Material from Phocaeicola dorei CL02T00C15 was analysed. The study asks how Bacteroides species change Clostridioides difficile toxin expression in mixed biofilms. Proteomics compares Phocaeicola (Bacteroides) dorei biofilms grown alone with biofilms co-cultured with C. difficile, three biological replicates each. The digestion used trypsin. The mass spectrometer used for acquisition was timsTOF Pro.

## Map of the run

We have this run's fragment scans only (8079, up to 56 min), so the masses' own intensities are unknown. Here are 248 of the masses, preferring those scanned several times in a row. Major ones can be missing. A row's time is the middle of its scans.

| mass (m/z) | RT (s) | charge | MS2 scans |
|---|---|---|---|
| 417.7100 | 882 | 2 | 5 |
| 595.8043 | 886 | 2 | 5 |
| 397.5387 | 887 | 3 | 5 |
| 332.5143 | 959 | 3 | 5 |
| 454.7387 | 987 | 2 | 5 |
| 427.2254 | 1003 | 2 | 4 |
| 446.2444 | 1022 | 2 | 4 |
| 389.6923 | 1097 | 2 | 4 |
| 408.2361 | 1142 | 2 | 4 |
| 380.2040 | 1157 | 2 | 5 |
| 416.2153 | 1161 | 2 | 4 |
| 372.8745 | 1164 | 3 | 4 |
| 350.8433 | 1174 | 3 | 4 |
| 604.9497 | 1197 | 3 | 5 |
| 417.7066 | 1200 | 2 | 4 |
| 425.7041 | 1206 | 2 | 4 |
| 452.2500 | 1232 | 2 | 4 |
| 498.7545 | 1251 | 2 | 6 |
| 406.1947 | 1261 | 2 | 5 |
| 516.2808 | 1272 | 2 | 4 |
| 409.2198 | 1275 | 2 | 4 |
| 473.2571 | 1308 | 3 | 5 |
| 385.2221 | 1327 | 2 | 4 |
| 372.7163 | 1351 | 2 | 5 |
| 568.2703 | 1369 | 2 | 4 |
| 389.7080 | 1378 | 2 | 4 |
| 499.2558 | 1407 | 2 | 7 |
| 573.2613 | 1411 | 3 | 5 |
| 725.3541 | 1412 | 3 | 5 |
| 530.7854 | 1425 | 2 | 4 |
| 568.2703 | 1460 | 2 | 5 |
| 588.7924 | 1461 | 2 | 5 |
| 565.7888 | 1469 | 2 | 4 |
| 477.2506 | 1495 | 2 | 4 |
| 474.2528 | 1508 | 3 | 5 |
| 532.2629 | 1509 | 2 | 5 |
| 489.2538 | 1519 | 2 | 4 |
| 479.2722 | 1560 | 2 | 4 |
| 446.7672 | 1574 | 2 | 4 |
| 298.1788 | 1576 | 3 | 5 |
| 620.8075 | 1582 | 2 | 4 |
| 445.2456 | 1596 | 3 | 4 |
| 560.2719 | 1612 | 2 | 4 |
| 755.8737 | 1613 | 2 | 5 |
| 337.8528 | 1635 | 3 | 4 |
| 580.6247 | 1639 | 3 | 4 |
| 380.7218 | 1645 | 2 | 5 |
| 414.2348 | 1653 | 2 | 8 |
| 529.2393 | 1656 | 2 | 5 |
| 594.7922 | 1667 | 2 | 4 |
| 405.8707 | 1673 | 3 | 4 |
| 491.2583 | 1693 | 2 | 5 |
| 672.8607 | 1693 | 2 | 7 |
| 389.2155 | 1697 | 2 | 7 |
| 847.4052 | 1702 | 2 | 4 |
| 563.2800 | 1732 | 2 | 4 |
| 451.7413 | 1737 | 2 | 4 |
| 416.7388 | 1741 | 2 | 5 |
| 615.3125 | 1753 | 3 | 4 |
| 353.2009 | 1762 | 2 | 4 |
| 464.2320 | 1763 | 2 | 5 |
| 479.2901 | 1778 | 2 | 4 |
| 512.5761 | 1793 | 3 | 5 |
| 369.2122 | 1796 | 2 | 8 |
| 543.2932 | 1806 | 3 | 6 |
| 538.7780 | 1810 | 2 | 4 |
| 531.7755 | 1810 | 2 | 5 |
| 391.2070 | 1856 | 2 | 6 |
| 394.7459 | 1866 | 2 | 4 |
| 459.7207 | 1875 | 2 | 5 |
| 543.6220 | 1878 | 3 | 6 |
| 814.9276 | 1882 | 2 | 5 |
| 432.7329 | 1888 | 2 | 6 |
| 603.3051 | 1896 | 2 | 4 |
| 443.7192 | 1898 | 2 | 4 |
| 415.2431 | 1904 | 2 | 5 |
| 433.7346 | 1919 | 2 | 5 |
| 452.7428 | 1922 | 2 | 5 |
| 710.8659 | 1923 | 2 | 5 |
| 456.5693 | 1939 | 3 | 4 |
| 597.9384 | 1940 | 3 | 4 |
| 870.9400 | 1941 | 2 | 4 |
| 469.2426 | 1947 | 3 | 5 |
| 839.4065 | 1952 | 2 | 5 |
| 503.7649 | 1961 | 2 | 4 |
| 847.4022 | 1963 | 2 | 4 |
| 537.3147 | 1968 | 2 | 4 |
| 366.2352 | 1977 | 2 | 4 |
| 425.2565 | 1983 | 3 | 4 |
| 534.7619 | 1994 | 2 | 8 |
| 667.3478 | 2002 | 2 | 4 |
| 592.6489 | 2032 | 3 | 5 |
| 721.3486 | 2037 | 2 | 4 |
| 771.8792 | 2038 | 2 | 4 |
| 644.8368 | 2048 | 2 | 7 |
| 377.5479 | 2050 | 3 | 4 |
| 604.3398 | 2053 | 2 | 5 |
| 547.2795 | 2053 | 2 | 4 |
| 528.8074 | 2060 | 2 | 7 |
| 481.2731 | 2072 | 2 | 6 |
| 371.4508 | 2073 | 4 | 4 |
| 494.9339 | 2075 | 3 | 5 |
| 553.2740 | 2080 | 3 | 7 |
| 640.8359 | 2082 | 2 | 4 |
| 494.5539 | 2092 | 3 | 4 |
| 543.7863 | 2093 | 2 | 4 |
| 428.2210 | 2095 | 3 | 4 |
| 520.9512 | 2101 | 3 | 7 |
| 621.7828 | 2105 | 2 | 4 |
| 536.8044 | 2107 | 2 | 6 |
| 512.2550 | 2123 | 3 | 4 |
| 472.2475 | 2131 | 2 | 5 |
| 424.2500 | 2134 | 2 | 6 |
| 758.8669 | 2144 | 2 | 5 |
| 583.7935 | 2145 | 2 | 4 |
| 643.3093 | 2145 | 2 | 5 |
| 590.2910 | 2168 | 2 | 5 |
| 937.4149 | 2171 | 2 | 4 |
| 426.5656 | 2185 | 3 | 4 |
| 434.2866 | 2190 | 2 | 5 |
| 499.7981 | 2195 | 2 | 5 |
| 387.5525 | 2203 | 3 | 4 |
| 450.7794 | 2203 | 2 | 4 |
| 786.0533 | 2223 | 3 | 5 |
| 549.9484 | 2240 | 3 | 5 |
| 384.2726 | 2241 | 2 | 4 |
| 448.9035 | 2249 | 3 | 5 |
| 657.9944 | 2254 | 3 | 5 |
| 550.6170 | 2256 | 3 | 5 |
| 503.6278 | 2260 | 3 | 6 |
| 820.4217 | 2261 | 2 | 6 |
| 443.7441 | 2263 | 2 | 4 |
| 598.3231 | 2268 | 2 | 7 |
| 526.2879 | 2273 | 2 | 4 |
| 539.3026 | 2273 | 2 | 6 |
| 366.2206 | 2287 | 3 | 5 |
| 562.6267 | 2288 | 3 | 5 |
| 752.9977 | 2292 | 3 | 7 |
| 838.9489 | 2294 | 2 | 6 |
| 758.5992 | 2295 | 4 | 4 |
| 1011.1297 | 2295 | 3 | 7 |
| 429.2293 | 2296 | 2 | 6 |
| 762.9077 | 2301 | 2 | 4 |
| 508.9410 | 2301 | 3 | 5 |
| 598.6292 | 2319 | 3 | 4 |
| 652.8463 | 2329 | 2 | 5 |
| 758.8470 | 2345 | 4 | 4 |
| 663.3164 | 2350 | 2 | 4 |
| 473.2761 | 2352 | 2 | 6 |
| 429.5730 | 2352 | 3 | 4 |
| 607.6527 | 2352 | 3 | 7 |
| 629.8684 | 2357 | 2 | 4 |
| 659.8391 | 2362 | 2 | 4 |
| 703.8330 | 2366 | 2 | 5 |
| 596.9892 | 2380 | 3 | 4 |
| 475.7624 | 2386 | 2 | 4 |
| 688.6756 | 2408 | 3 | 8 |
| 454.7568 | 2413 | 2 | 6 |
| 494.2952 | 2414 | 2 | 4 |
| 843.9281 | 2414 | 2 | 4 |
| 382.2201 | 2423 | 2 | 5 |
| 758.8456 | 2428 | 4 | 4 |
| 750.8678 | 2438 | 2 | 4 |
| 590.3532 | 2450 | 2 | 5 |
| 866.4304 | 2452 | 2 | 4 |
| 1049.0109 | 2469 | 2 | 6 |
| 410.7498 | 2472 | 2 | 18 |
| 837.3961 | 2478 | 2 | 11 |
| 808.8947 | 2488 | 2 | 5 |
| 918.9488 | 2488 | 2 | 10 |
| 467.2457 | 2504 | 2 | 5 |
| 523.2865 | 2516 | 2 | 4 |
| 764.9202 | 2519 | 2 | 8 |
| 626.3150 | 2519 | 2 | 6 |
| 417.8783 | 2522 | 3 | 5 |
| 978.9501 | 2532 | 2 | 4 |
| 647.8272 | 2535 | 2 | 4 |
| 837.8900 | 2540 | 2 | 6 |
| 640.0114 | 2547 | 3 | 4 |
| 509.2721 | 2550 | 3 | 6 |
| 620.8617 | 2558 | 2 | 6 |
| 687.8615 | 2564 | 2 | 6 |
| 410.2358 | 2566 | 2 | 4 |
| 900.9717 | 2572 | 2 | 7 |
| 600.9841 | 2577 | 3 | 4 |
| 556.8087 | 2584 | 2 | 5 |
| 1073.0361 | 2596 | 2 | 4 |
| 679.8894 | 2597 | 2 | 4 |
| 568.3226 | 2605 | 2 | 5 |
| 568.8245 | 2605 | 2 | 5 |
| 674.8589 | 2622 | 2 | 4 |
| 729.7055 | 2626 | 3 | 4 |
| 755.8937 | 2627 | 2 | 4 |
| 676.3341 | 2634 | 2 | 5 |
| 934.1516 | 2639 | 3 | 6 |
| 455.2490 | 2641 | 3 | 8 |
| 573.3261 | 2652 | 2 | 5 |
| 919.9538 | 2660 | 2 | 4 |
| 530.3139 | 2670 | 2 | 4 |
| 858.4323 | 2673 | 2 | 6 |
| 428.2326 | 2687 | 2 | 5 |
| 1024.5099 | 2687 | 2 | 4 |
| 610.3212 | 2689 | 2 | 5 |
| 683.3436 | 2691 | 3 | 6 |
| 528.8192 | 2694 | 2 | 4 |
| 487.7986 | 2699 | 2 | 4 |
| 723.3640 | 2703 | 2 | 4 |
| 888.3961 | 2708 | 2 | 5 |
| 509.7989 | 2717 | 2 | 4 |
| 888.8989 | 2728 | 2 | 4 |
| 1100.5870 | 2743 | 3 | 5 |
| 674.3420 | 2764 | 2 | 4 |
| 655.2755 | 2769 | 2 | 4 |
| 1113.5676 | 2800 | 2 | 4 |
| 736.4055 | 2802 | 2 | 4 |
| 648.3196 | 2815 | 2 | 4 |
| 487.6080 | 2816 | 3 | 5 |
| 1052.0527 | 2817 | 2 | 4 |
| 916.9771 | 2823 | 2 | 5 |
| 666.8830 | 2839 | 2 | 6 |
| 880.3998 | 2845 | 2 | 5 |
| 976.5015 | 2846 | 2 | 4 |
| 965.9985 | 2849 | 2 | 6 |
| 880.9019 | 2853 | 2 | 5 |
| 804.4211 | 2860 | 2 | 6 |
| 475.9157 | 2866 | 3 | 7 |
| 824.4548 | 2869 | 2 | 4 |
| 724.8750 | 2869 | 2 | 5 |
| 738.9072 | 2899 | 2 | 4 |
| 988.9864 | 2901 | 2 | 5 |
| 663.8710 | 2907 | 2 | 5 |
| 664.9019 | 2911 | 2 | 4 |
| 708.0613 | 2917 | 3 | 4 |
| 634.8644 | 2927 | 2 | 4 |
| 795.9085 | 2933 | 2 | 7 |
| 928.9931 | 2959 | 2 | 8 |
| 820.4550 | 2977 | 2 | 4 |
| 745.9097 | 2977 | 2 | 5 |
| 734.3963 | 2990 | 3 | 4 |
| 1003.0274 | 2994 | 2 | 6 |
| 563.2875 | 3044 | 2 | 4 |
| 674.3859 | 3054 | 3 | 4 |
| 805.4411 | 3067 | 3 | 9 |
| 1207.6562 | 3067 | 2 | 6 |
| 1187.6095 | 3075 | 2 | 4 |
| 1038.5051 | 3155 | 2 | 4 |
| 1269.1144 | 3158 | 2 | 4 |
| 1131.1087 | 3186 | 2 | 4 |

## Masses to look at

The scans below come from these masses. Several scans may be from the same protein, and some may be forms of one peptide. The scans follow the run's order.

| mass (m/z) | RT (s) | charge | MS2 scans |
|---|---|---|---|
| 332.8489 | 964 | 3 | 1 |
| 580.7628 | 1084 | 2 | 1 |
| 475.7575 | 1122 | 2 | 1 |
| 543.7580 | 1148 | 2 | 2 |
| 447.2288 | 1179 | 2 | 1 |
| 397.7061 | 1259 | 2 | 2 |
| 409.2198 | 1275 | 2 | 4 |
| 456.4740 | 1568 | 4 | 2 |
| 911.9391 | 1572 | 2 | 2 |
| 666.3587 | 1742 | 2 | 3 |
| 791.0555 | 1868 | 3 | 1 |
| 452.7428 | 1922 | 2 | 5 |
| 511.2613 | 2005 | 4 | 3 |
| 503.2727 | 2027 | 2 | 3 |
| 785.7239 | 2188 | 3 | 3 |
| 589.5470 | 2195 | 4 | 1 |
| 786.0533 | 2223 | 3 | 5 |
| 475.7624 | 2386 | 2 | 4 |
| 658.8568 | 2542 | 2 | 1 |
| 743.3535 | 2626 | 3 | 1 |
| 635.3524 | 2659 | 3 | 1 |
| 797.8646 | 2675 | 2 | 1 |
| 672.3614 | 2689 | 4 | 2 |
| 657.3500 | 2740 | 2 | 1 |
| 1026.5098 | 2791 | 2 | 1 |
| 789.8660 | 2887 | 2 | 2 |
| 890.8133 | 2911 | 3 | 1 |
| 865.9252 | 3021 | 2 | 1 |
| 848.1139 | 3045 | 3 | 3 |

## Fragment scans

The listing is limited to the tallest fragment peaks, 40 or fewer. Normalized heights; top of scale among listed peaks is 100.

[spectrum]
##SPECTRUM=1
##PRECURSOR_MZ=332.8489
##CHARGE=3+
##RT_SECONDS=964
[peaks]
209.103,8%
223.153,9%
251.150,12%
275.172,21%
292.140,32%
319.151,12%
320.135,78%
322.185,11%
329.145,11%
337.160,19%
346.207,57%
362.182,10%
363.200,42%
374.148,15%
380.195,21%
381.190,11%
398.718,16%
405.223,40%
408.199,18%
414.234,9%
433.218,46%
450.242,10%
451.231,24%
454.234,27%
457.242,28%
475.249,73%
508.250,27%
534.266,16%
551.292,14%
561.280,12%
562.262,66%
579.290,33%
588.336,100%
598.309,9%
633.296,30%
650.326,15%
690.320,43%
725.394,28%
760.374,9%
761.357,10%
Proposed sequence: unknown
Seems to contain ions of: AQAHIEAGAK, 3+, precursor 332.51. Ions: y3 (275.172), y4 (346.207), b4 (408.199), y5 (475.249), y6 (588.336), b6 (650.326), y7 (725.394)

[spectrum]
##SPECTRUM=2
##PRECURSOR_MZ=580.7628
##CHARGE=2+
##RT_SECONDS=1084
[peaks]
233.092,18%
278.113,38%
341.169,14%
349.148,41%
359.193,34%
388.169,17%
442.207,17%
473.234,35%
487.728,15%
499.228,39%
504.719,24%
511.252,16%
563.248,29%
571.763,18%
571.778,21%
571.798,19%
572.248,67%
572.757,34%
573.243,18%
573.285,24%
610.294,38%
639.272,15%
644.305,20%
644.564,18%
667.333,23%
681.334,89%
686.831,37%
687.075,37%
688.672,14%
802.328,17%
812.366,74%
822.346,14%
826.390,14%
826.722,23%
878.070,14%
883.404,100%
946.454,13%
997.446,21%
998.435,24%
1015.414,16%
Proposed sequence: YNAMAHNPDK (0.99)
From: DUF4847 domain-containing protein (CE91St7_29350, A0A076J6R5)
Fragment matches: b2 (278.113), y6++ (341.169), b3 (349.148), y3 (359.193), y8++ (442.207), y4 (473.234), y9++ (499.228), parent-H2O++ (571.763), parent-NH3++ (572.248), y5 (610.294), y6 (681.334), b7 (802.328), y7 (812.366), y8 (883.404), y9 (997.446)

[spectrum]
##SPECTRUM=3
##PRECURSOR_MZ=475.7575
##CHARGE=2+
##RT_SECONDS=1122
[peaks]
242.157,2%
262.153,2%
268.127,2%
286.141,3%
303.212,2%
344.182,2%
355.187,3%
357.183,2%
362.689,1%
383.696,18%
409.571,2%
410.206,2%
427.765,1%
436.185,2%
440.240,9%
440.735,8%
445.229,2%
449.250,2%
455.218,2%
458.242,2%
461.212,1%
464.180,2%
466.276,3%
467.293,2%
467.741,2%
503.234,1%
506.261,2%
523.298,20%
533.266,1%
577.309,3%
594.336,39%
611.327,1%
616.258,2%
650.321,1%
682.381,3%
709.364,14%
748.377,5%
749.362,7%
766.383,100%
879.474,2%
Proposed sequence: AIGDAGYKR (0.99)
From: Heme-binding protein (E1I98_05670, A0A4R4H8T5)
Fragment matches: y4++ (262.153), internal-IGD (286.141), y2 (303.212), y6++ (355.187), b4 (357.183), y7++ (383.696), b5-H2O (410.206), y8++ (440.240), y3-NH3 (449.250), y3 (466.276), y4 (523.298), y5-NH3 (577.309), y5 (594.336), y6 (709.364), y7-H2O (748.377), y7-NH3 (749.362), y7 (766.383), y8 (879.474)

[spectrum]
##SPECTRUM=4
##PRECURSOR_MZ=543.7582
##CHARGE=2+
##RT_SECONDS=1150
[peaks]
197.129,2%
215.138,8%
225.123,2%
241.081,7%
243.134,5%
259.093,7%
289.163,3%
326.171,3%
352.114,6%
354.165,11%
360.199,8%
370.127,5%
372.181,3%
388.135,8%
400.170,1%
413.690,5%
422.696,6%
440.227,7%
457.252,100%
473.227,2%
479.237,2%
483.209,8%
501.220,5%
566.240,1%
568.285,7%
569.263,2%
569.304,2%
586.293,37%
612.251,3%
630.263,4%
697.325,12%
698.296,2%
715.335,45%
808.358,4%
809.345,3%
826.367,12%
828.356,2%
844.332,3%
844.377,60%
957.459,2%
Proposed sequence: EIEEEPANR (0.99)
From: Heme-binding protein (E1I98_05670, A0A4R4H8T5)
Fragment matches: a2 (215.138), b2-H2O (225.123), internal-EE-H2O (241.081), b2 (243.134), internal-EE (259.093), y2 (289.163), b3-H2O (354.165), y3 (360.199), internal-EEE-H2O (370.127), b3 (372.181), internal-EEE (388.135), y7-H2O++ (413.690), y7++ (422.696), y4-NH3 (440.227), y4 (457.252), a4 (473.227), y8++ (479.237), b4-H2O (483.209), b4 (501.220), y5-H2O (568.285), y5-NH3 (569.263), y5 (586.293), b5-H2O (612.251), b5 (630.263), y6-H2O (697.325), y6 (715.335), y7-H2O (826.367), y7 (844.377), y8 (957.459)

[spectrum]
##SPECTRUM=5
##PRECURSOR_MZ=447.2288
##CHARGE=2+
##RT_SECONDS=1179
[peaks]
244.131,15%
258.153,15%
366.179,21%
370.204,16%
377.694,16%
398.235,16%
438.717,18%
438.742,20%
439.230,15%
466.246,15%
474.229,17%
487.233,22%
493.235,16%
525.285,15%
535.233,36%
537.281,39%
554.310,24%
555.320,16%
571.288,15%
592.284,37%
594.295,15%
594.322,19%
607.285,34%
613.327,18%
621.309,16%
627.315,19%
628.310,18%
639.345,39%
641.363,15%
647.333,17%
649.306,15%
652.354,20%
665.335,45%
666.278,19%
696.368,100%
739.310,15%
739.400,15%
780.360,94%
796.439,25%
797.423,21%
Proposed sequence: IDQAQYR (0.80) or something else (0.20)
From: ATP synthase subunit alpha (atpA, A0AA95HIY4), if the peptide is right
Fragment matches: parent-NH3++ (438.717), y3 (466.246), y4 (537.281), y5 (665.335), y6 (780.360)

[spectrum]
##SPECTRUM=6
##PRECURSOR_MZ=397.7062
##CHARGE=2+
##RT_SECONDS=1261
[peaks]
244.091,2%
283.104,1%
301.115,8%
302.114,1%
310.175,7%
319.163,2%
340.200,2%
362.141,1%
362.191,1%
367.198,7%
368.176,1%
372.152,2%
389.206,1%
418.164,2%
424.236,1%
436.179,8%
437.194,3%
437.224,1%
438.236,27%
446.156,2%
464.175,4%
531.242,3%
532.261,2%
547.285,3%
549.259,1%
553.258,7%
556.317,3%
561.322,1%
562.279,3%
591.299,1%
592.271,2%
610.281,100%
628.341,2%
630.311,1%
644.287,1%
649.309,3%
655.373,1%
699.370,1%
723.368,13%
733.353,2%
Against scan 3, the neutral mass is about 156.10 Da lighter. Moved by the same mass: that scan's y3 to 310.175 (y2 here), y4 to 367.198 (y3 here), y5 to 438.236 (y4 here), y6 to 553.258 (y5 here), y7 to 610.281 (y6 here).
Proposed sequence: AIGDAGYK (0.99)
From: Heme-binding protein (E1I98_05670, A0A4R4H8T5)
Fragment matches: internal-GDA (244.091), internal-GDAG (301.115), y2 (310.175), y7++ (362.191), y3 (367.198), y4 (438.236), y5 (553.258), y6-H2O (592.271), y6 (610.281), y7 (723.368)

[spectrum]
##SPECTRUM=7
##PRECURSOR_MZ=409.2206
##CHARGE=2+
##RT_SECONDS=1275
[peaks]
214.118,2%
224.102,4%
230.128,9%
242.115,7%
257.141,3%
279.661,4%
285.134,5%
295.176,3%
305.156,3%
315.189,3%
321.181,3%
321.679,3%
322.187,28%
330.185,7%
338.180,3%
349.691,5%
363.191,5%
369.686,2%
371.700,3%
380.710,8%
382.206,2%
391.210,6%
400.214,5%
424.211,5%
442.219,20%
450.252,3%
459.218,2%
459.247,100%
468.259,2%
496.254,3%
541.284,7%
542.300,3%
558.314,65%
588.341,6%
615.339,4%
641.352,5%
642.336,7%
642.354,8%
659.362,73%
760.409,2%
Proposed sequence: GTTVHFR (0.99)
From: Uncharacterized protein (F2Y51_23845, A0A6A1I893)
Fragment matches: b3-H2O (242.115), internal-HF-CO (257.141), y4++ (279.661), internal-HF (285.134), y5-H2O++ (321.181), y2 (322.187), y5++ (330.185), internal-TVH (338.180), y6-H2O++ (371.700), y6++ (380.710), parent-H2O++ (400.214), y3-NH3 (442.219), y3 (459.247), a5 (468.259), b5 (496.254), y4-NH3 (541.284), y4 (558.314), y5-H2O (641.352), y5-NH3 (642.336), y5 (659.362), y6 (760.409)

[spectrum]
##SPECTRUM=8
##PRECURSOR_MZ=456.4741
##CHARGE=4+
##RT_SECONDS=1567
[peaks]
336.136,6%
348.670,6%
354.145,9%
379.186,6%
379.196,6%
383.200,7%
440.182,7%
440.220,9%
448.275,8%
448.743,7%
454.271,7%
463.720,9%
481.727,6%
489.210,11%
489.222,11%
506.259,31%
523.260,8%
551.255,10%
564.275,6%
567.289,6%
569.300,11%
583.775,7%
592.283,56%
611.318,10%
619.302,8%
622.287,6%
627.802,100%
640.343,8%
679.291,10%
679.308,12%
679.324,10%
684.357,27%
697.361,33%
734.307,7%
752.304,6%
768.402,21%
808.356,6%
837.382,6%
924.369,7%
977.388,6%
Proposed sequence: TFESHPIDQAGADHGIK (0.90)
From: Heme-binding protein (E1I98_05670, A0A4R4H8T5)
Fragment matches: y9-NH3++ (440.220), y4 (454.271), y5 (569.300), b11++ (592.283), y12++ (611.318), b12++ (627.802), y6 (640.343), y7 (697.361), y8 (768.402)

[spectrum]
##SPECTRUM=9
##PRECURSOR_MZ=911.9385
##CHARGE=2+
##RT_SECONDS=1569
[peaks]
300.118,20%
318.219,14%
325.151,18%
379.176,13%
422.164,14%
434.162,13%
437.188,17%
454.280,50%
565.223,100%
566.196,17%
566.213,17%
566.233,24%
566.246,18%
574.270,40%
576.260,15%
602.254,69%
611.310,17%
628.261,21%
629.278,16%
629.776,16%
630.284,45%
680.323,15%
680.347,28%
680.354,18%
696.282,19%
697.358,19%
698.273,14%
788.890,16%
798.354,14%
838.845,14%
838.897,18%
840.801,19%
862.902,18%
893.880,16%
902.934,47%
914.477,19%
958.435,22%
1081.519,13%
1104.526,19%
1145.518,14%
Same neutral mass as scan 8, in a different charge state and at about the same time. The peaks in common include scan 8's y4, y7 and y12++.
Proposed sequence: TFESHPIDQAGADHGIK (0.90)
From: Heme-binding protein (E1I98_05670, A0A4R4H8T5)
Fragment matches: y4 (454.280), b5 (602.254), y12++ (611.310), y7 (697.358), parent-H2O++ (902.934)

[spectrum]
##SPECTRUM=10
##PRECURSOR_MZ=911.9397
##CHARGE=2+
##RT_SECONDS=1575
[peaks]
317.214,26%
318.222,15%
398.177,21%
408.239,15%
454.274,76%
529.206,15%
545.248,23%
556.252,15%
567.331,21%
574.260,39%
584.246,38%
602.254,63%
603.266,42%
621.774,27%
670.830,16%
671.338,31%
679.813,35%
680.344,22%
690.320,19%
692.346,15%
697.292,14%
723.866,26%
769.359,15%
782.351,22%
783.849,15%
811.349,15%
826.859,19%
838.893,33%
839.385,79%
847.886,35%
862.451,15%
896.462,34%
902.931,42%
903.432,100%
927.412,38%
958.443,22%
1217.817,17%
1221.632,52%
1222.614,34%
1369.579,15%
Proposed sequence: TFESHPIDQAGADHGIK (0.90)
From: Heme-binding protein (E1I98_05670, A0A4R4H8T5)
Fragment matches: y3 (317.214), y4 (454.274), a5 (574.260), b5-H2O (584.246), b5 (602.254), y13-H2O++ (670.830), y13-NH3++ (671.338), y7-NH3 (680.344), b15++ (782.351), b16++ (838.893), y9 (896.462), parent-H2O++ (902.931), parent-NH3++ (903.432), b8 (927.412), y12 (1221.632), b13 (1369.579)

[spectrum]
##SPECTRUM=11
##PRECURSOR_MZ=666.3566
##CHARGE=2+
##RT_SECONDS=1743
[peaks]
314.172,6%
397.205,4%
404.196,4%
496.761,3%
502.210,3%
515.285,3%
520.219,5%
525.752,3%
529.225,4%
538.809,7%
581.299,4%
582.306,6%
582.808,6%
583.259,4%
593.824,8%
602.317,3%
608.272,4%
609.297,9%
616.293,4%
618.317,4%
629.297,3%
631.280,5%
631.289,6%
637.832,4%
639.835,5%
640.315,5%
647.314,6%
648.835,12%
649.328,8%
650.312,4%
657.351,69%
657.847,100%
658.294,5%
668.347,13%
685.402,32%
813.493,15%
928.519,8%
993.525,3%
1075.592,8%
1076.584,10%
Proposed sequence: QQFDKPSVLNR (0.99)
From: Small ribosomal subunit protein bS21 (rpsU, A0A076J0E4)
Fragment matches: b3 (404.196), y10-NH3++ (593.824), y10++ (602.317), b5-H2O (629.297), b5 (647.314), parent-H2O++ (657.351), parent-NH3++ (657.847), y6 (685.402), y7 (813.493), y8 (928.519), y9 (1075.592)

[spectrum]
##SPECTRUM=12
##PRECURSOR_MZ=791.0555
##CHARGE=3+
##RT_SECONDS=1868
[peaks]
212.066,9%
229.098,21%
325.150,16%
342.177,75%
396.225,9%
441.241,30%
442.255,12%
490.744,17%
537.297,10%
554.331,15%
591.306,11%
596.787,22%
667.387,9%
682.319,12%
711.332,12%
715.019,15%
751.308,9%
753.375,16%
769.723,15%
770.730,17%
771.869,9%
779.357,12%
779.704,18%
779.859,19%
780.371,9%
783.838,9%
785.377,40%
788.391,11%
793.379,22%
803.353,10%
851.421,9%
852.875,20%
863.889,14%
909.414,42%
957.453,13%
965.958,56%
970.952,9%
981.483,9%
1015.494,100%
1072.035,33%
Proposed sequence: NNIVLLM(ox)GHGNPDENYNANKK (0.99)
From: Heme-binding protein (E1I98_05670, A0A4R4H8T5)
Fragment matches: b2-NH3 (212.066), b3-NH3 (325.150), b3 (342.177), b4 (441.241), y8++ (490.744), b5 (554.331), y10++ (596.787), y12++ (682.319), parent-CH4SO+++ (769.723), y14++ (779.357), y14++ isotope (779.859), parent-NH3+++ (785.377), y15++ (852.875), y16++ (909.414), y17-NH3++ (957.453), y17++ (965.958), y18++ (1015.494), y19++ (1072.035)

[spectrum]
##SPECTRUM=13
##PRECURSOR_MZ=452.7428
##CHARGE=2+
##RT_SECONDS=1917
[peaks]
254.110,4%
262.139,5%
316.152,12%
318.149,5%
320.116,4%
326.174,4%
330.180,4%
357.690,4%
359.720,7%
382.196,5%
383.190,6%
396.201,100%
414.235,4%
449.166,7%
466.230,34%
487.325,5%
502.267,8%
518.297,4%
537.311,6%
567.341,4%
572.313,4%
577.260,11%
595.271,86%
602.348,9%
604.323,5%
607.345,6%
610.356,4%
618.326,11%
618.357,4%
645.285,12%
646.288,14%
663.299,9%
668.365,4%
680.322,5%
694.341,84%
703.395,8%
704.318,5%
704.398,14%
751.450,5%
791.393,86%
Proposed sequence: IPVEGFDK (0.99)
From: Heme-binding protein (E1I98_05670, A0A4R4H8T5)
Fragment matches: y2 (262.139), internal-PVEG (383.190), y7++ (396.201), internal-EGFD (449.166), y4 (466.230), y5-H2O (577.260), y5 (595.271), internal-PVEGFD (645.285), y6 (694.341), y7 (791.393)

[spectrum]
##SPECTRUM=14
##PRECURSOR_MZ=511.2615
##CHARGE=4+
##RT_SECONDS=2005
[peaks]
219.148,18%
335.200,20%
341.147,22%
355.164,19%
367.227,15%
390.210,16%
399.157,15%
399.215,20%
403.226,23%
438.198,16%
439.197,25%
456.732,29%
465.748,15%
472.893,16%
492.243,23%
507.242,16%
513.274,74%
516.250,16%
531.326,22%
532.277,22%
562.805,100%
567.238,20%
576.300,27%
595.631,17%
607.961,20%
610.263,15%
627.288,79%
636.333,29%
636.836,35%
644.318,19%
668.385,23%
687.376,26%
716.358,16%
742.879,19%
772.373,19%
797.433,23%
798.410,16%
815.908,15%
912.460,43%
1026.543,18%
Proposed sequence: SVEPEQTFVIDEHKEVR (0.99)
From: Uncharacterized protein (F2Y51_23845, A0A6A1I893)
Fragment matches: internal-PEQ (355.164), y6-H2O++ (390.210), y6++ (399.215), y3 (403.226), y7++ (456.732), y8++ (513.274), y4 (531.326), y9++ (562.805), y14+++ (576.300), y10++ (636.333), y10++ isotope (636.836), y5 (668.385), y6 (797.433), y7 (912.460)

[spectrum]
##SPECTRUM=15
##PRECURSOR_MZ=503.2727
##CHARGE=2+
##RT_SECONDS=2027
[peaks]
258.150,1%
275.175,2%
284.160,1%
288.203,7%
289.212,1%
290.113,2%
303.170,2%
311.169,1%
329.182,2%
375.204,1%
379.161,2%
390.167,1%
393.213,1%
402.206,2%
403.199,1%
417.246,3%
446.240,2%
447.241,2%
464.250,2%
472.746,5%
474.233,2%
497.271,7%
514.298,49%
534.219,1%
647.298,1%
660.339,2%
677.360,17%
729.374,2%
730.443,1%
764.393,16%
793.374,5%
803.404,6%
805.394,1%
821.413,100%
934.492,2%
Proposed sequence: ALGSYPEIR (0.99)
From: Heme-binding protein (E1I98_05670, A0A4R4H8T5)
Fragment matches: y2 (288.203), b4-H2O (311.169), b4 (329.182), internal-YPE (390.167), y7-H2O++ (402.206), y3 (417.246), b5-H2O (474.233), y4-NH3 (497.271), y4 (514.298), y5-NH3 (660.339), y5 (677.360), y6 (764.393), y7-H2O (803.404), y7 (821.413), y8 (934.492)

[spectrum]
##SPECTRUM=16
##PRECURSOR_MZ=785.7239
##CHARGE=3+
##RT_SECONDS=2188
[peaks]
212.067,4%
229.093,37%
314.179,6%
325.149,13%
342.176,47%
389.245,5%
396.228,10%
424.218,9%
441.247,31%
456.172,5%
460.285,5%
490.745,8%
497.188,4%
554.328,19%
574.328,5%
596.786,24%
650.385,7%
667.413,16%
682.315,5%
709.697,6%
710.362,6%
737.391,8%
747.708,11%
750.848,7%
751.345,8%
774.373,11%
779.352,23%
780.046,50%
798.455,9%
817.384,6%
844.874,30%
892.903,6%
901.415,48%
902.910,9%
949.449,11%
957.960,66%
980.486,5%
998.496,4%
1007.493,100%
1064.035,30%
Compared with scan 12, the neutral mass is about 15.99 Da lighter. The peaks in common include that scan's b3, b4, b5, y8++, y10++, y12++ and y14++. Moved by the same mass, divided by the ion's charge: that scan's y15++ to 844.874, y16++ to 901.415, y17++ to 957.960, y18++ to 1007.493, y19++ to 1064.035.
Proposed sequence: NNIVLLMGHGNPDENYNANKK (0.99)
From: Heme-binding protein (E1I98_05670, A0A4R4H8T5)
Fragment matches: b2-NH3 (212.067), b2 (229.093), a3 (314.179), b3-NH3 (325.149), b3 (342.176), y3 (389.245), b4-NH3 (424.218), b4 (441.247), internal-NPDE (456.172), y4 (460.285), y8++ (490.745), b5 (554.328), y5 (574.328), y10++ (596.786), b6-NH3 (650.385), b6 (667.413), y12++ (682.315), y19+++ (709.697), y6 (737.391), y20+++ (747.708), y13++ (750.848), y13++ isotope (751.345), y14++ (779.352), parent-NH3+++ (780.046), b7 (798.455), y15++ (844.874), y16-NH3++ (892.903), y16++ (901.415), y17-NH3++ (949.449), y17++ (957.960), y8 (980.486), y18-H2O++ (998.496), y18++ (1007.493), y19++ (1064.035)

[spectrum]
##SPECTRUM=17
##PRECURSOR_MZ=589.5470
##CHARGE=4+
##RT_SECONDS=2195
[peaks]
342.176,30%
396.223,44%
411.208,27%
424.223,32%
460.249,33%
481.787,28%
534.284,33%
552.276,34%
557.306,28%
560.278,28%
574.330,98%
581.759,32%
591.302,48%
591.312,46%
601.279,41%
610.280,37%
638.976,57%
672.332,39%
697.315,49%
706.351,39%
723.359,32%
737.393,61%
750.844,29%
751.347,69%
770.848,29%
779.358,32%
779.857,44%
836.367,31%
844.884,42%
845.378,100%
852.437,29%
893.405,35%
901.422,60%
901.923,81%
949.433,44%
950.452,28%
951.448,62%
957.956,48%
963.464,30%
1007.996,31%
Same neutral mass as scan 16, in a different charge state and at about the same time. Shared peaks include scan 16's b3, y5, y6, y13++, y14++, y15++, y16++ and y17++.
Proposed sequence: NNIVLLMGHGNPDENYNANKK (0.90)
From: Heme-binding protein (E1I98_05670, A0A4R4H8T5)
Fragment matches: b3 (342.176), b4-NH3 (424.223), y5-NH3 (557.306), y5 (574.330), y16+++ (601.279), y17+++ (638.976), y6 (737.393), y13++ (750.844), y14-NH3++ (770.848), y14++ (779.358), y14++ isotope (779.857), y15-NH3++ (836.367), y15++ (844.884), y16++ (901.422), y16++ isotope (901.923), y17-NH3++ (949.433), y17++ (957.956), y8-NH3 (963.464)

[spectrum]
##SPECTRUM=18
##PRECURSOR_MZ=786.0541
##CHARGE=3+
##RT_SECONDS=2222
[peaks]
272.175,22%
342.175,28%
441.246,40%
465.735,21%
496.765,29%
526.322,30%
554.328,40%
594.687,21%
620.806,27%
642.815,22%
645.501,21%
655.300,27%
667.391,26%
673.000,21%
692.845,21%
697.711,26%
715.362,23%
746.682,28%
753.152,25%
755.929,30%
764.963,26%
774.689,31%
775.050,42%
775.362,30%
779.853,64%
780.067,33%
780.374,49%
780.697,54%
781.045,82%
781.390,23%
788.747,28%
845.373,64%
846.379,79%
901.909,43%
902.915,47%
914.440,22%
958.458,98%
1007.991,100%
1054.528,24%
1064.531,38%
Proposed sequence: NNIVLLMGHGNPDENYNAN(deam)KK (0.30) or NNIVLLMGHGNPDENYN(deam)ANKK (0.20) or NNIVLLMGHGNPDEN(deam)YNANKK (0.20) or NNIVLLMGHGN(deam)PDENYNANKK (0.10) or something else (0.20)
These differ only in where the modification sits.
From: Heme-binding protein (E1I98_05670, A0A4R4H8T5), if the peptide is right
Fragment matches (top candidate): b3 (342.175), b4 (441.246), b9++ (496.765), b5 (554.328), y14++ (779.853), parent-NH3+++ (780.374), y15++ (845.373), y16++ (901.909), y17++ (958.458), y18++ (1007.991), y19++ (1064.531)

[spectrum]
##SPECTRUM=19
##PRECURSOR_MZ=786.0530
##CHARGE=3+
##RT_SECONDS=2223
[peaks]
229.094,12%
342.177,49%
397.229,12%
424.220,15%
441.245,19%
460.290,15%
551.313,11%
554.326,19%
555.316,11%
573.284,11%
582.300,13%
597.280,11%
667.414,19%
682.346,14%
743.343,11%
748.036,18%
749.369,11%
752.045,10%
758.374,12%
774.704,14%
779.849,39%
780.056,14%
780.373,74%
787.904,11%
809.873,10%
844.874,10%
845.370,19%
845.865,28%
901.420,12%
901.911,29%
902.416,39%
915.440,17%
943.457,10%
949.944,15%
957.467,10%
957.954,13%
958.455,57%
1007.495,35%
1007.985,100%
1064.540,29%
Compared with scan 17, this peptide measures about 0.98 Da heavier. Shared peaks include scan 17's b3. Shifted by that mass, divided by the ion's charge: scan 17's y14++ to 779.849, y15++ to 845.370, y16++ to 901.911, y17++ to 958.455.
Proposed sequence: NNIVLLMGHGNPDENYN(deam)ANKK (0.70) or NNIVLLMGHGNPDEN(deam)YNANKK (0.10) or NNIVLLMGHGNPDENYNAN(deam)KK (0.05) or something else (0.15)
These differ only in where the modification sits.
From: Heme-binding protein (E1I98_05670, A0A4R4H8T5)
Fragment matches (top candidate): b2 (229.094), b3 (342.177), b4-NH3 (424.220), b4 (441.245), y4 (460.290), b5 (554.326), b11++ (582.300), y10++ (597.280), b6 (667.414), y20+++ (748.036), y14++ (779.849), parent-H2O+++ (780.056), parent-NH3+++ (780.373), b15++ (809.873), y15++ (845.370), y15++ isotope (845.865), y16++ (901.911), y16++ isotope (902.416), y17-NH3++ (949.944), y17++ (958.455), y18++ (1007.985), y19++ (1064.540)

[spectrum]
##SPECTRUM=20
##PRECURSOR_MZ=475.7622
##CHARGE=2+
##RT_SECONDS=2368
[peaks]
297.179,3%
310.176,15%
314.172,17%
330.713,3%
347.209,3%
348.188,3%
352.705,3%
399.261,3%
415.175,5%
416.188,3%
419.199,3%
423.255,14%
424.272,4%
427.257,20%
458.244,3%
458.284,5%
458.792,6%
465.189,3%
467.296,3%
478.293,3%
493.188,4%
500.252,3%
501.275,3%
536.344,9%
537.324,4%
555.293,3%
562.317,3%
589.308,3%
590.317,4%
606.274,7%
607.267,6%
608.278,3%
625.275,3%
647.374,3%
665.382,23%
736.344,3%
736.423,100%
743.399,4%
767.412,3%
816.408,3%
Proposed sequence: DVAEILYK (0.99)
From: Heme-binding protein (E1I98_05670, A0A4R4H8T5)
Fragment matches: y2 (310.176), internal-AEI (314.172), b4 (415.175), y3 (423.255), internal-AEIL (427.257), y4 (536.344), y5-H2O (647.374), y5 (665.382), y6 (736.423)

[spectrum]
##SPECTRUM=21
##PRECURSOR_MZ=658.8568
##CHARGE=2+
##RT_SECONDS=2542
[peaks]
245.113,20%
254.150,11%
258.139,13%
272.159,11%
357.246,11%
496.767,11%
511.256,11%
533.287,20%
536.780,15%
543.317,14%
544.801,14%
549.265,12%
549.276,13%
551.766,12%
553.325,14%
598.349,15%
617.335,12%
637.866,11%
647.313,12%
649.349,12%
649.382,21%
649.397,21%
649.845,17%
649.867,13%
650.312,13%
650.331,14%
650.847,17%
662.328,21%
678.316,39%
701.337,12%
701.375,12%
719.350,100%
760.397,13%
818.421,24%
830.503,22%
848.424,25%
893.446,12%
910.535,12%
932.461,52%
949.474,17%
Proposed sequence: IASINVGEGMLGR (0.99)
From: ATP synthase subunit alpha (atpA, A0AA95HIY4)
Fragment matches: b3-H2O (254.150), b3 (272.159), y5 (533.287), b6 (598.349), parent-H2O++ (649.845), parent-NH3++ (650.331), y6 (662.328), y7-H2O (701.337), y7 (719.350), y8 (818.421), y9 (932.461)

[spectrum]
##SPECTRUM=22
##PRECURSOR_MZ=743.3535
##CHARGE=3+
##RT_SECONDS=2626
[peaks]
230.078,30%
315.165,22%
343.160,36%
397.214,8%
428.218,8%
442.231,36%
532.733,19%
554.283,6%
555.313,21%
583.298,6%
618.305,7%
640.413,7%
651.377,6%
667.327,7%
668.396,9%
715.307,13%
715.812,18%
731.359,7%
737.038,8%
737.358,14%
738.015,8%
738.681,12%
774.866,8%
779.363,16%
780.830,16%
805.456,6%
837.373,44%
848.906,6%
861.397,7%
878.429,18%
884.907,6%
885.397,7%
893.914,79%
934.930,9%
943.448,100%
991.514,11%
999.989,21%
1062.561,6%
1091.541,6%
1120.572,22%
Proposed sequence: N(deam)NIVLLMGHGNPDENYNANK (0.50) or NN(deam)IVLLMGHGNPDENYNANK (0.40)
These differ only in where the modification sits.
From: Heme-binding protein (E1I98_05670, A0A4R4H8T5)
Fragment matches (top candidate): b2 (230.078), a3 (315.165), b3 (343.160), b4 (442.231), y9++ (532.733), b5 (555.313), b6-NH3 (651.377), b6 (668.396), y13++ (715.307), y13++ isotope (715.812), y14++ (780.830), y15++ (837.373), y16-H2O++ (884.907), y16-NH3++ (885.397), y16++ (893.914), y17-NH3++ (934.930), y17++ (943.448), y18++ (999.989)

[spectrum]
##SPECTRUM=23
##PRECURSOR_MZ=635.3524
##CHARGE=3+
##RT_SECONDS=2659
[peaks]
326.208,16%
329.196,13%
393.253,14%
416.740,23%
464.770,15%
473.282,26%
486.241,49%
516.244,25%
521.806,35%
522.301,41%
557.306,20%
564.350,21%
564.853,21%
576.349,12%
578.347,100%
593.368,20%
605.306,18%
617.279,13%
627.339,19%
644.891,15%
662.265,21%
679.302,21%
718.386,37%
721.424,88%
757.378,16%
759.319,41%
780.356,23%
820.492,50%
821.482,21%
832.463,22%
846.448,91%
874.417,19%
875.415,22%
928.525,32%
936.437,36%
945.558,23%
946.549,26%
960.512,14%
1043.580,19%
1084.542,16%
Proposed sequence: VIDSSDKEPIVGASIFVK (0.90)
From: SusC/RagA family TonB-linked outer membrane protein (KSU80_17220, A0AB35CA31)
Fragment matches: y3 (393.253), b9++ (486.241), y5 (593.368), b6 (617.279), y7 (721.424), y8 (820.492), y16++ (846.448), b8 (874.417), b10 (1084.542)
Probable second peptide in the scan: WFGVTYPEDR, 2+, precursor 635.30. Ions: y4 (516.244), y5 (679.302), y6 (780.356), y8 (936.437)

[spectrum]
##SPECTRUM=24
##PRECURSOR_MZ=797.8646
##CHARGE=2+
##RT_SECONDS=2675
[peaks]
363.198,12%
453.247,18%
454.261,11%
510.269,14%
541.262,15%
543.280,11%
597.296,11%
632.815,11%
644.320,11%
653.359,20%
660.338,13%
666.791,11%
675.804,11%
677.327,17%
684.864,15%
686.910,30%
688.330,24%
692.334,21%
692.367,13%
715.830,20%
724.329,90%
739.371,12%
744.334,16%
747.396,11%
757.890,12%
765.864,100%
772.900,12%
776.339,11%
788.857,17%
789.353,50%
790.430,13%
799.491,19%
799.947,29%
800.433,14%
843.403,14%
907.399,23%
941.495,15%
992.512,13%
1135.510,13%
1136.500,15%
Proposed sequence: FPNTDIYM(ox)SFTSR (0.99)
From: Heme-binding protein (E1I98_05670, A0A4R4H8T5)
Fragment matches: y3 (363.198), y4 (510.269), internal-PNTDI (541.262), y5 (597.296), a6 (660.338), y11++ (675.804), b6 (688.330), y12-CH4SO++ (692.334), y12++ (724.329), y6 (744.334), parent-CH4SO++ (765.864), parent-H2O++ (788.857), parent-NH3++ (789.353), y7-CH4SO (843.403), y7 (907.399), y9 (1135.510)

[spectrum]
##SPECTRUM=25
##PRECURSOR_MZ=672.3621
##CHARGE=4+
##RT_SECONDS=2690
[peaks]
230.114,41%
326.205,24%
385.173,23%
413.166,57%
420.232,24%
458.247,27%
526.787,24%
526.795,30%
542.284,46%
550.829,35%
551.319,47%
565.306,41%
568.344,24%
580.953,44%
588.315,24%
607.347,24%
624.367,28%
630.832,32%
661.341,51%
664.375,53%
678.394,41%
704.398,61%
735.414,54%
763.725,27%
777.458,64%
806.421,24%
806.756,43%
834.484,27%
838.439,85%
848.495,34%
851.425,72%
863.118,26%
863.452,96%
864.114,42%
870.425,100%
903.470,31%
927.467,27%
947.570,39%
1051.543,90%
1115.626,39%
Proposed sequence: VAVQSLHVIPGEEYLSLM(ox)NTDVKK (0.90)
From: Heme-binding protein (E1I98_05670, A0A4R4H8T5)
Fragment matches: internal-PGEE (413.166), b11++ (551.319), y6 (704.398), b7 (735.414), y20+++ (763.725), y21+++ (806.421), y21+++ isotope (806.756), b8 (834.484), y7 (851.425), y23+++ (863.118), y15++ (870.425), b9 (947.570), y9 (1051.543)

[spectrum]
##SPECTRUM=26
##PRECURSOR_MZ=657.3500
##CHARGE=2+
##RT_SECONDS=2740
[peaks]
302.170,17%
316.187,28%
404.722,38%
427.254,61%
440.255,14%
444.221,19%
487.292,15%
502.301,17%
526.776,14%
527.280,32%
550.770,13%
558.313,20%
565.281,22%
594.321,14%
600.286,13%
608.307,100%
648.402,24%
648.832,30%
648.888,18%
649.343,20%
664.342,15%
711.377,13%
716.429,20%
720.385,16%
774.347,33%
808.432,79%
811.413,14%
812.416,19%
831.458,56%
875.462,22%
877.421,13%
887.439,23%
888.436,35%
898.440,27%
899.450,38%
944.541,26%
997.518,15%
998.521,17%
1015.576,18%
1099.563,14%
Proposed sequence: TITVSFVGMTTR at M+1 (0.80) or something else (0.20)
From: SusC/RagA family TonB-linked outer membrane protein (KSU80_17220, A0AB35CA31), if the peptide is right
Fragment matches: b3 (316.187), y5 (565.281), b6 (649.343), y6 (664.342), y7 (811.413), y7 isotope (812.416), y8 (898.440), y8 isotope (899.450), y9 (997.518), y9 isotope (998.521)

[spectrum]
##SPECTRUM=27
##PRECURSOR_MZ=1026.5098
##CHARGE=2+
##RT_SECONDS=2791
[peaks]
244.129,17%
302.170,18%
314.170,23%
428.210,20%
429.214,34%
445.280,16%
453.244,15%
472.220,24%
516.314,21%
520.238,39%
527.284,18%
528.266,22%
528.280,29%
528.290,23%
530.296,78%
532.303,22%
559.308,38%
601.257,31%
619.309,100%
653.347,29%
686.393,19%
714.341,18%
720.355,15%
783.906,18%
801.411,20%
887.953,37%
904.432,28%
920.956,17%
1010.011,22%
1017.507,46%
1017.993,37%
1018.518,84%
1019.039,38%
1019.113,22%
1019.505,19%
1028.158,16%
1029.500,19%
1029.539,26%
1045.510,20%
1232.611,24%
Proposed sequence: AVADYVTTSVDEDGIANALK (0.90)
From: Cof-type HAD-IIB family hydrolase (DWW04_07035, A0A412ZGX2)
Fragment matches: internal-VTT (302.170), y4 (445.280), y5 (516.314), b5 (520.238), b6 (619.309), b7 (720.355), parent-H2O++ (1017.507), parent-NH3++ (1017.993), y10 (1045.510)

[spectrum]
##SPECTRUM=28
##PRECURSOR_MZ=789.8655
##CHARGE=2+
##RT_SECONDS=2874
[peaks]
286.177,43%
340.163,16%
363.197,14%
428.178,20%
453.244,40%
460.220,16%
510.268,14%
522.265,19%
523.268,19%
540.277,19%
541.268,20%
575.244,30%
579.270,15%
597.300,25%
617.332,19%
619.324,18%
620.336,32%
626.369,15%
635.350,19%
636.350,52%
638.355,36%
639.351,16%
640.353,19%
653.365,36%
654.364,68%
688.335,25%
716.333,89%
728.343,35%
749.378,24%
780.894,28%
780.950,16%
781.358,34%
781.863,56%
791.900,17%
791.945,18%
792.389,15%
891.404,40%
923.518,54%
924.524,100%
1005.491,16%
Relative to scan 24, this peptide measures about 16.00 Da lighter. Shared peaks include scan 24's b6, y3, y4 and y5. Moved by the same mass, divided by the ion's charge: scan 24's y6 to 728.343, y7 to 891.404, y12++ to 716.333.
Proposed sequence: FPNTDIYMSFTSR (0.99)
From: Heme-binding protein (E1I98_05670, A0A4R4H8T5)
Fragment matches: y3 (363.197), internal-PNTD (428.178), b4 (460.220), y4 (510.268), b5 (575.244), y5 (597.300), b6 (688.335), y12++ (716.333), y6 (728.343), parent-NH3++ (781.358), parent-NH3++ isotope (781.863), y7 (891.404)

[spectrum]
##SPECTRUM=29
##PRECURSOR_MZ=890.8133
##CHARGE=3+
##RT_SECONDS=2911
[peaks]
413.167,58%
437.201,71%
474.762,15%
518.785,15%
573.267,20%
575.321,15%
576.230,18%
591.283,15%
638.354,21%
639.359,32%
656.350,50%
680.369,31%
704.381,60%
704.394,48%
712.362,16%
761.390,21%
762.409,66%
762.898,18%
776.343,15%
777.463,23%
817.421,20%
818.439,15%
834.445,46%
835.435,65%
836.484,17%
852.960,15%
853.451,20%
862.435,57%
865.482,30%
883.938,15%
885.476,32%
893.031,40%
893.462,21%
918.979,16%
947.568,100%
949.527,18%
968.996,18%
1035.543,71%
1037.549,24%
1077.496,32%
Relative to scan 25, this peptide measures about 16.00 Da lighter. The peaks in common include that scan's b9 and y6. Moved by the same mass, divided by the ion's charge: that scan's y7 to 835.435, y9 to 1035.543, y15++ to 862.435.
Proposed sequence: VAVQSLHVIPGEEYLSLMNTDVKK (0.90)
From: Heme-binding protein (E1I98_05670, A0A4R4H8T5)
Fragment matches: internal-PGEE (413.167), y8++ (474.762), internal-PGEEY (576.230), y11++ (656.350), b13++ (680.369), y6 (704.394), y12-NH3++ (712.362), y7-H2O (817.421), b15++ (818.439), y7 (835.435), b16-H2O++ (852.960), b16-NH3++ (853.451), y15++ (862.435), y16++ (918.979), b9 (947.568), y9 (1035.543)

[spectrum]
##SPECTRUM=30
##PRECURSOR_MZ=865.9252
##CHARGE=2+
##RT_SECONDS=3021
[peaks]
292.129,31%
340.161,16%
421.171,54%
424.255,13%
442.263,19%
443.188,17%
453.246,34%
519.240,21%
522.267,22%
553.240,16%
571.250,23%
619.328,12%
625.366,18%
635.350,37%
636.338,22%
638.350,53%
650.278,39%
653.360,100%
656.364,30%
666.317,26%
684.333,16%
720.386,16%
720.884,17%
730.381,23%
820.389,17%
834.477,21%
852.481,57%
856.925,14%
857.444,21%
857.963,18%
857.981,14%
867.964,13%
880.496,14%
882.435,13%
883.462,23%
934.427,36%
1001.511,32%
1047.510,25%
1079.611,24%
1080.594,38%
Proposed sequence: ENAQQLLNAVMQDEK (0.99)
From: Tetratricopeptide repeat protein (CE91St7_37000, A0AA37KK30)
Fragment matches: b4 (443.188), y4 (519.240), b5-H2O (553.240), b5 (571.250), y5 (650.278), b6-H2O (666.317), b6 (684.333), y7 (820.389), parent-H2O++ (856.925), y8 (934.427), y9 (1047.510)

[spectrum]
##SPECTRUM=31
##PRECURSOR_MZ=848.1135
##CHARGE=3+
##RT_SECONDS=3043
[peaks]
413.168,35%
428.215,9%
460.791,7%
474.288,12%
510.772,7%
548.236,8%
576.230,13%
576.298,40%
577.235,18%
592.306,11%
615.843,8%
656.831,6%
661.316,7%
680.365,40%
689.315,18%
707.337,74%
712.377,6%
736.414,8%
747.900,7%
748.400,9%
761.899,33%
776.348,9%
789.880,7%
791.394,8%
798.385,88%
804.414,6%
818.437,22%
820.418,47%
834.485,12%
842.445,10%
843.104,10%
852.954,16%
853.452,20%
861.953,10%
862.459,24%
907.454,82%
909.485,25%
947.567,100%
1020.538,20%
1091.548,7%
Against scan 29, this peptide measures about 128.10 Da lighter. Shared peaks include that scan's b9, b13++ and b15++. Shifted by that mass, divided by the ion's charge: that scan's y6 to 576.298 (y5 here), y7 to 707.337 (y6 here), y9 to 907.454 (y8 here), y11++ to 592.306 (y10++ here), y15++ to 798.385 (y14++ here).
Proposed sequence: VAVQSLHVIPGEEYLSLMNTDVK (0.90)
From: Heme-binding protein (E1I98_05670, A0A4R4H8T5)
Fragment matches: internal-PGEE (413.168), b9++ (474.288), y9++ (510.772), internal-PGEEY (576.230), y5 (576.298), y10++ (592.306), b12++ (615.843), y11++ (656.831), b13++ (680.365), internal-PGEEYL (689.315), y6 (707.337), b14++ (761.899), y14-NH3++ (789.880), y14++ (798.385), b15++ (818.437), y7 (820.418), b8 (834.485), parent-NH3+++ (842.445), b16-H2O++ (852.954), b16-NH3++ (853.452), b16++ (861.953), y8 (907.454), b17-H2O++ (909.485), b9 (947.567), y9 (1020.538), b20++ (1091.548)

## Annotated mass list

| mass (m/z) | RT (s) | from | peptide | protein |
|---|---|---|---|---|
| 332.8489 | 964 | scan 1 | not assigned | - |
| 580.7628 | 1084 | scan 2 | YNAMAHNPDK | DUF4847 domain-containing protein (A0A076J6R5) |
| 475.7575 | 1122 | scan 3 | AIGDAGYKR | Heme-binding protein (A0A4R4H8T5) |
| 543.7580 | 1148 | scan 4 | EIEEEPANR | Heme-binding protein (A0A4R4H8T5) |
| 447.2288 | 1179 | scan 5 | IDQAQYR (uncertain) | atpA, if the peptide is right |
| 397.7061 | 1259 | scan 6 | AIGDAGYK | Heme-binding protein (A0A4R4H8T5) |
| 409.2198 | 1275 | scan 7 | GTTVHFR | Uncharacterized protein (A0A6A1I893) |
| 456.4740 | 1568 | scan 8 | TFESHPIDQAGADHGIK | Heme-binding protein (A0A4R4H8T5) |
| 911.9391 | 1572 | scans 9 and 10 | TFESHPIDQAGADHGIK | Heme-binding protein (A0A4R4H8T5) |
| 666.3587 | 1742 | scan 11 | QQFDKPSVLNR | rpsU |
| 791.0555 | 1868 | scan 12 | NNIVLLM(ox)GHGNPDENYNANKK | Heme-binding protein (A0A4R4H8T5) |
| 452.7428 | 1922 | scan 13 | IPVEGFDK | Heme-binding protein (A0A4R4H8T5) |
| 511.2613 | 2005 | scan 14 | SVEPEQTFVIDEHKEVR | Uncharacterized protein (A0A6A1I893) |
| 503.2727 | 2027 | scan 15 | ALGSYPEIR | Heme-binding protein (A0A4R4H8T5) |
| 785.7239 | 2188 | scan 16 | NNIVLLMGHGNPDENYNANKK | Heme-binding protein (A0A4R4H8T5) |
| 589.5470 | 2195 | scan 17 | NNIVLLMGHGNPDENYNANKK | Heme-binding protein (A0A4R4H8T5) |
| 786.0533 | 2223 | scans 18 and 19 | NNIVLLMGHGNPDENYN(deam)ANKK (site uncertain) | Heme-binding protein (A0A4R4H8T5) |
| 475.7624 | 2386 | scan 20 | DVAEILYK | Heme-binding protein (A0A4R4H8T5) |
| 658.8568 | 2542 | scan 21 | IASINVGEGMLGR | atpA |
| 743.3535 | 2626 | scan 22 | N(deam)NIVLLMGHGNPDENYNANK (site uncertain) | Heme-binding protein (A0A4R4H8T5) |
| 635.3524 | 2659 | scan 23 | VIDSSDKEPIVGASIFVK | SusC/RagA family TonB-linked outer membrane protein (A0AB35CA31) |
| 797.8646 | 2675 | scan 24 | FPNTDIYM(ox)SFTSR | Heme-binding protein (A0A4R4H8T5) |
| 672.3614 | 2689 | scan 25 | VAVQSLHVIPGEEYLSLM(ox)NTDVKK | Heme-binding protein (A0A4R4H8T5) |
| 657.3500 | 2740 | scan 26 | TITVSFVGMTTR at M+1 (uncertain) | SusC/RagA family TonB-linked outer membrane protein (A0AB35CA31), if the peptide is right |
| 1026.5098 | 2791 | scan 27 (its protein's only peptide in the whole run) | AVADYVTTSVDEDGIANALK | Cof-type HAD-IIB family hydrolase (A0A412ZGX2) (rests on one peptide) |
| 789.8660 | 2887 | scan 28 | FPNTDIYMSFTSR | Heme-binding protein (A0A4R4H8T5) |
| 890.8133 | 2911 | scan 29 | VAVQSLHVIPGEEYLSLMNTDVKK | Heme-binding protein (A0A4R4H8T5) |
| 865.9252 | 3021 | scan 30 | ENAQQLLNAVMQDEK | Tetratricopeptide repeat protein (A0AA37KK30) |
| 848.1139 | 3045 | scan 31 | VAVQSLHVIPGEEYLSLMNTDVK | Heme-binding protein (A0A4R4H8T5) |

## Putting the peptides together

- Scans 3, 4, 6, 8, 9, 10, 12, 13, 15, 16, 17, 19, 20, 22, 24, 25, 28, 29 and 31: 12 peptides of Heme-binding protein (E1I98_05670, A0A4R4H8T5). These scans cover residues 78-90, 113-145, 172-179, 189-209, 242-258, 340-356 and 363-371 of its 398 residues. Scan 18 may belong here too.
- Scans 7 and 14: 2 peptides of Uncharacterized protein (F2Y51_23845, A0A6A1I893). These scans cover residues 90-96 and 117-133 of its 147 residues.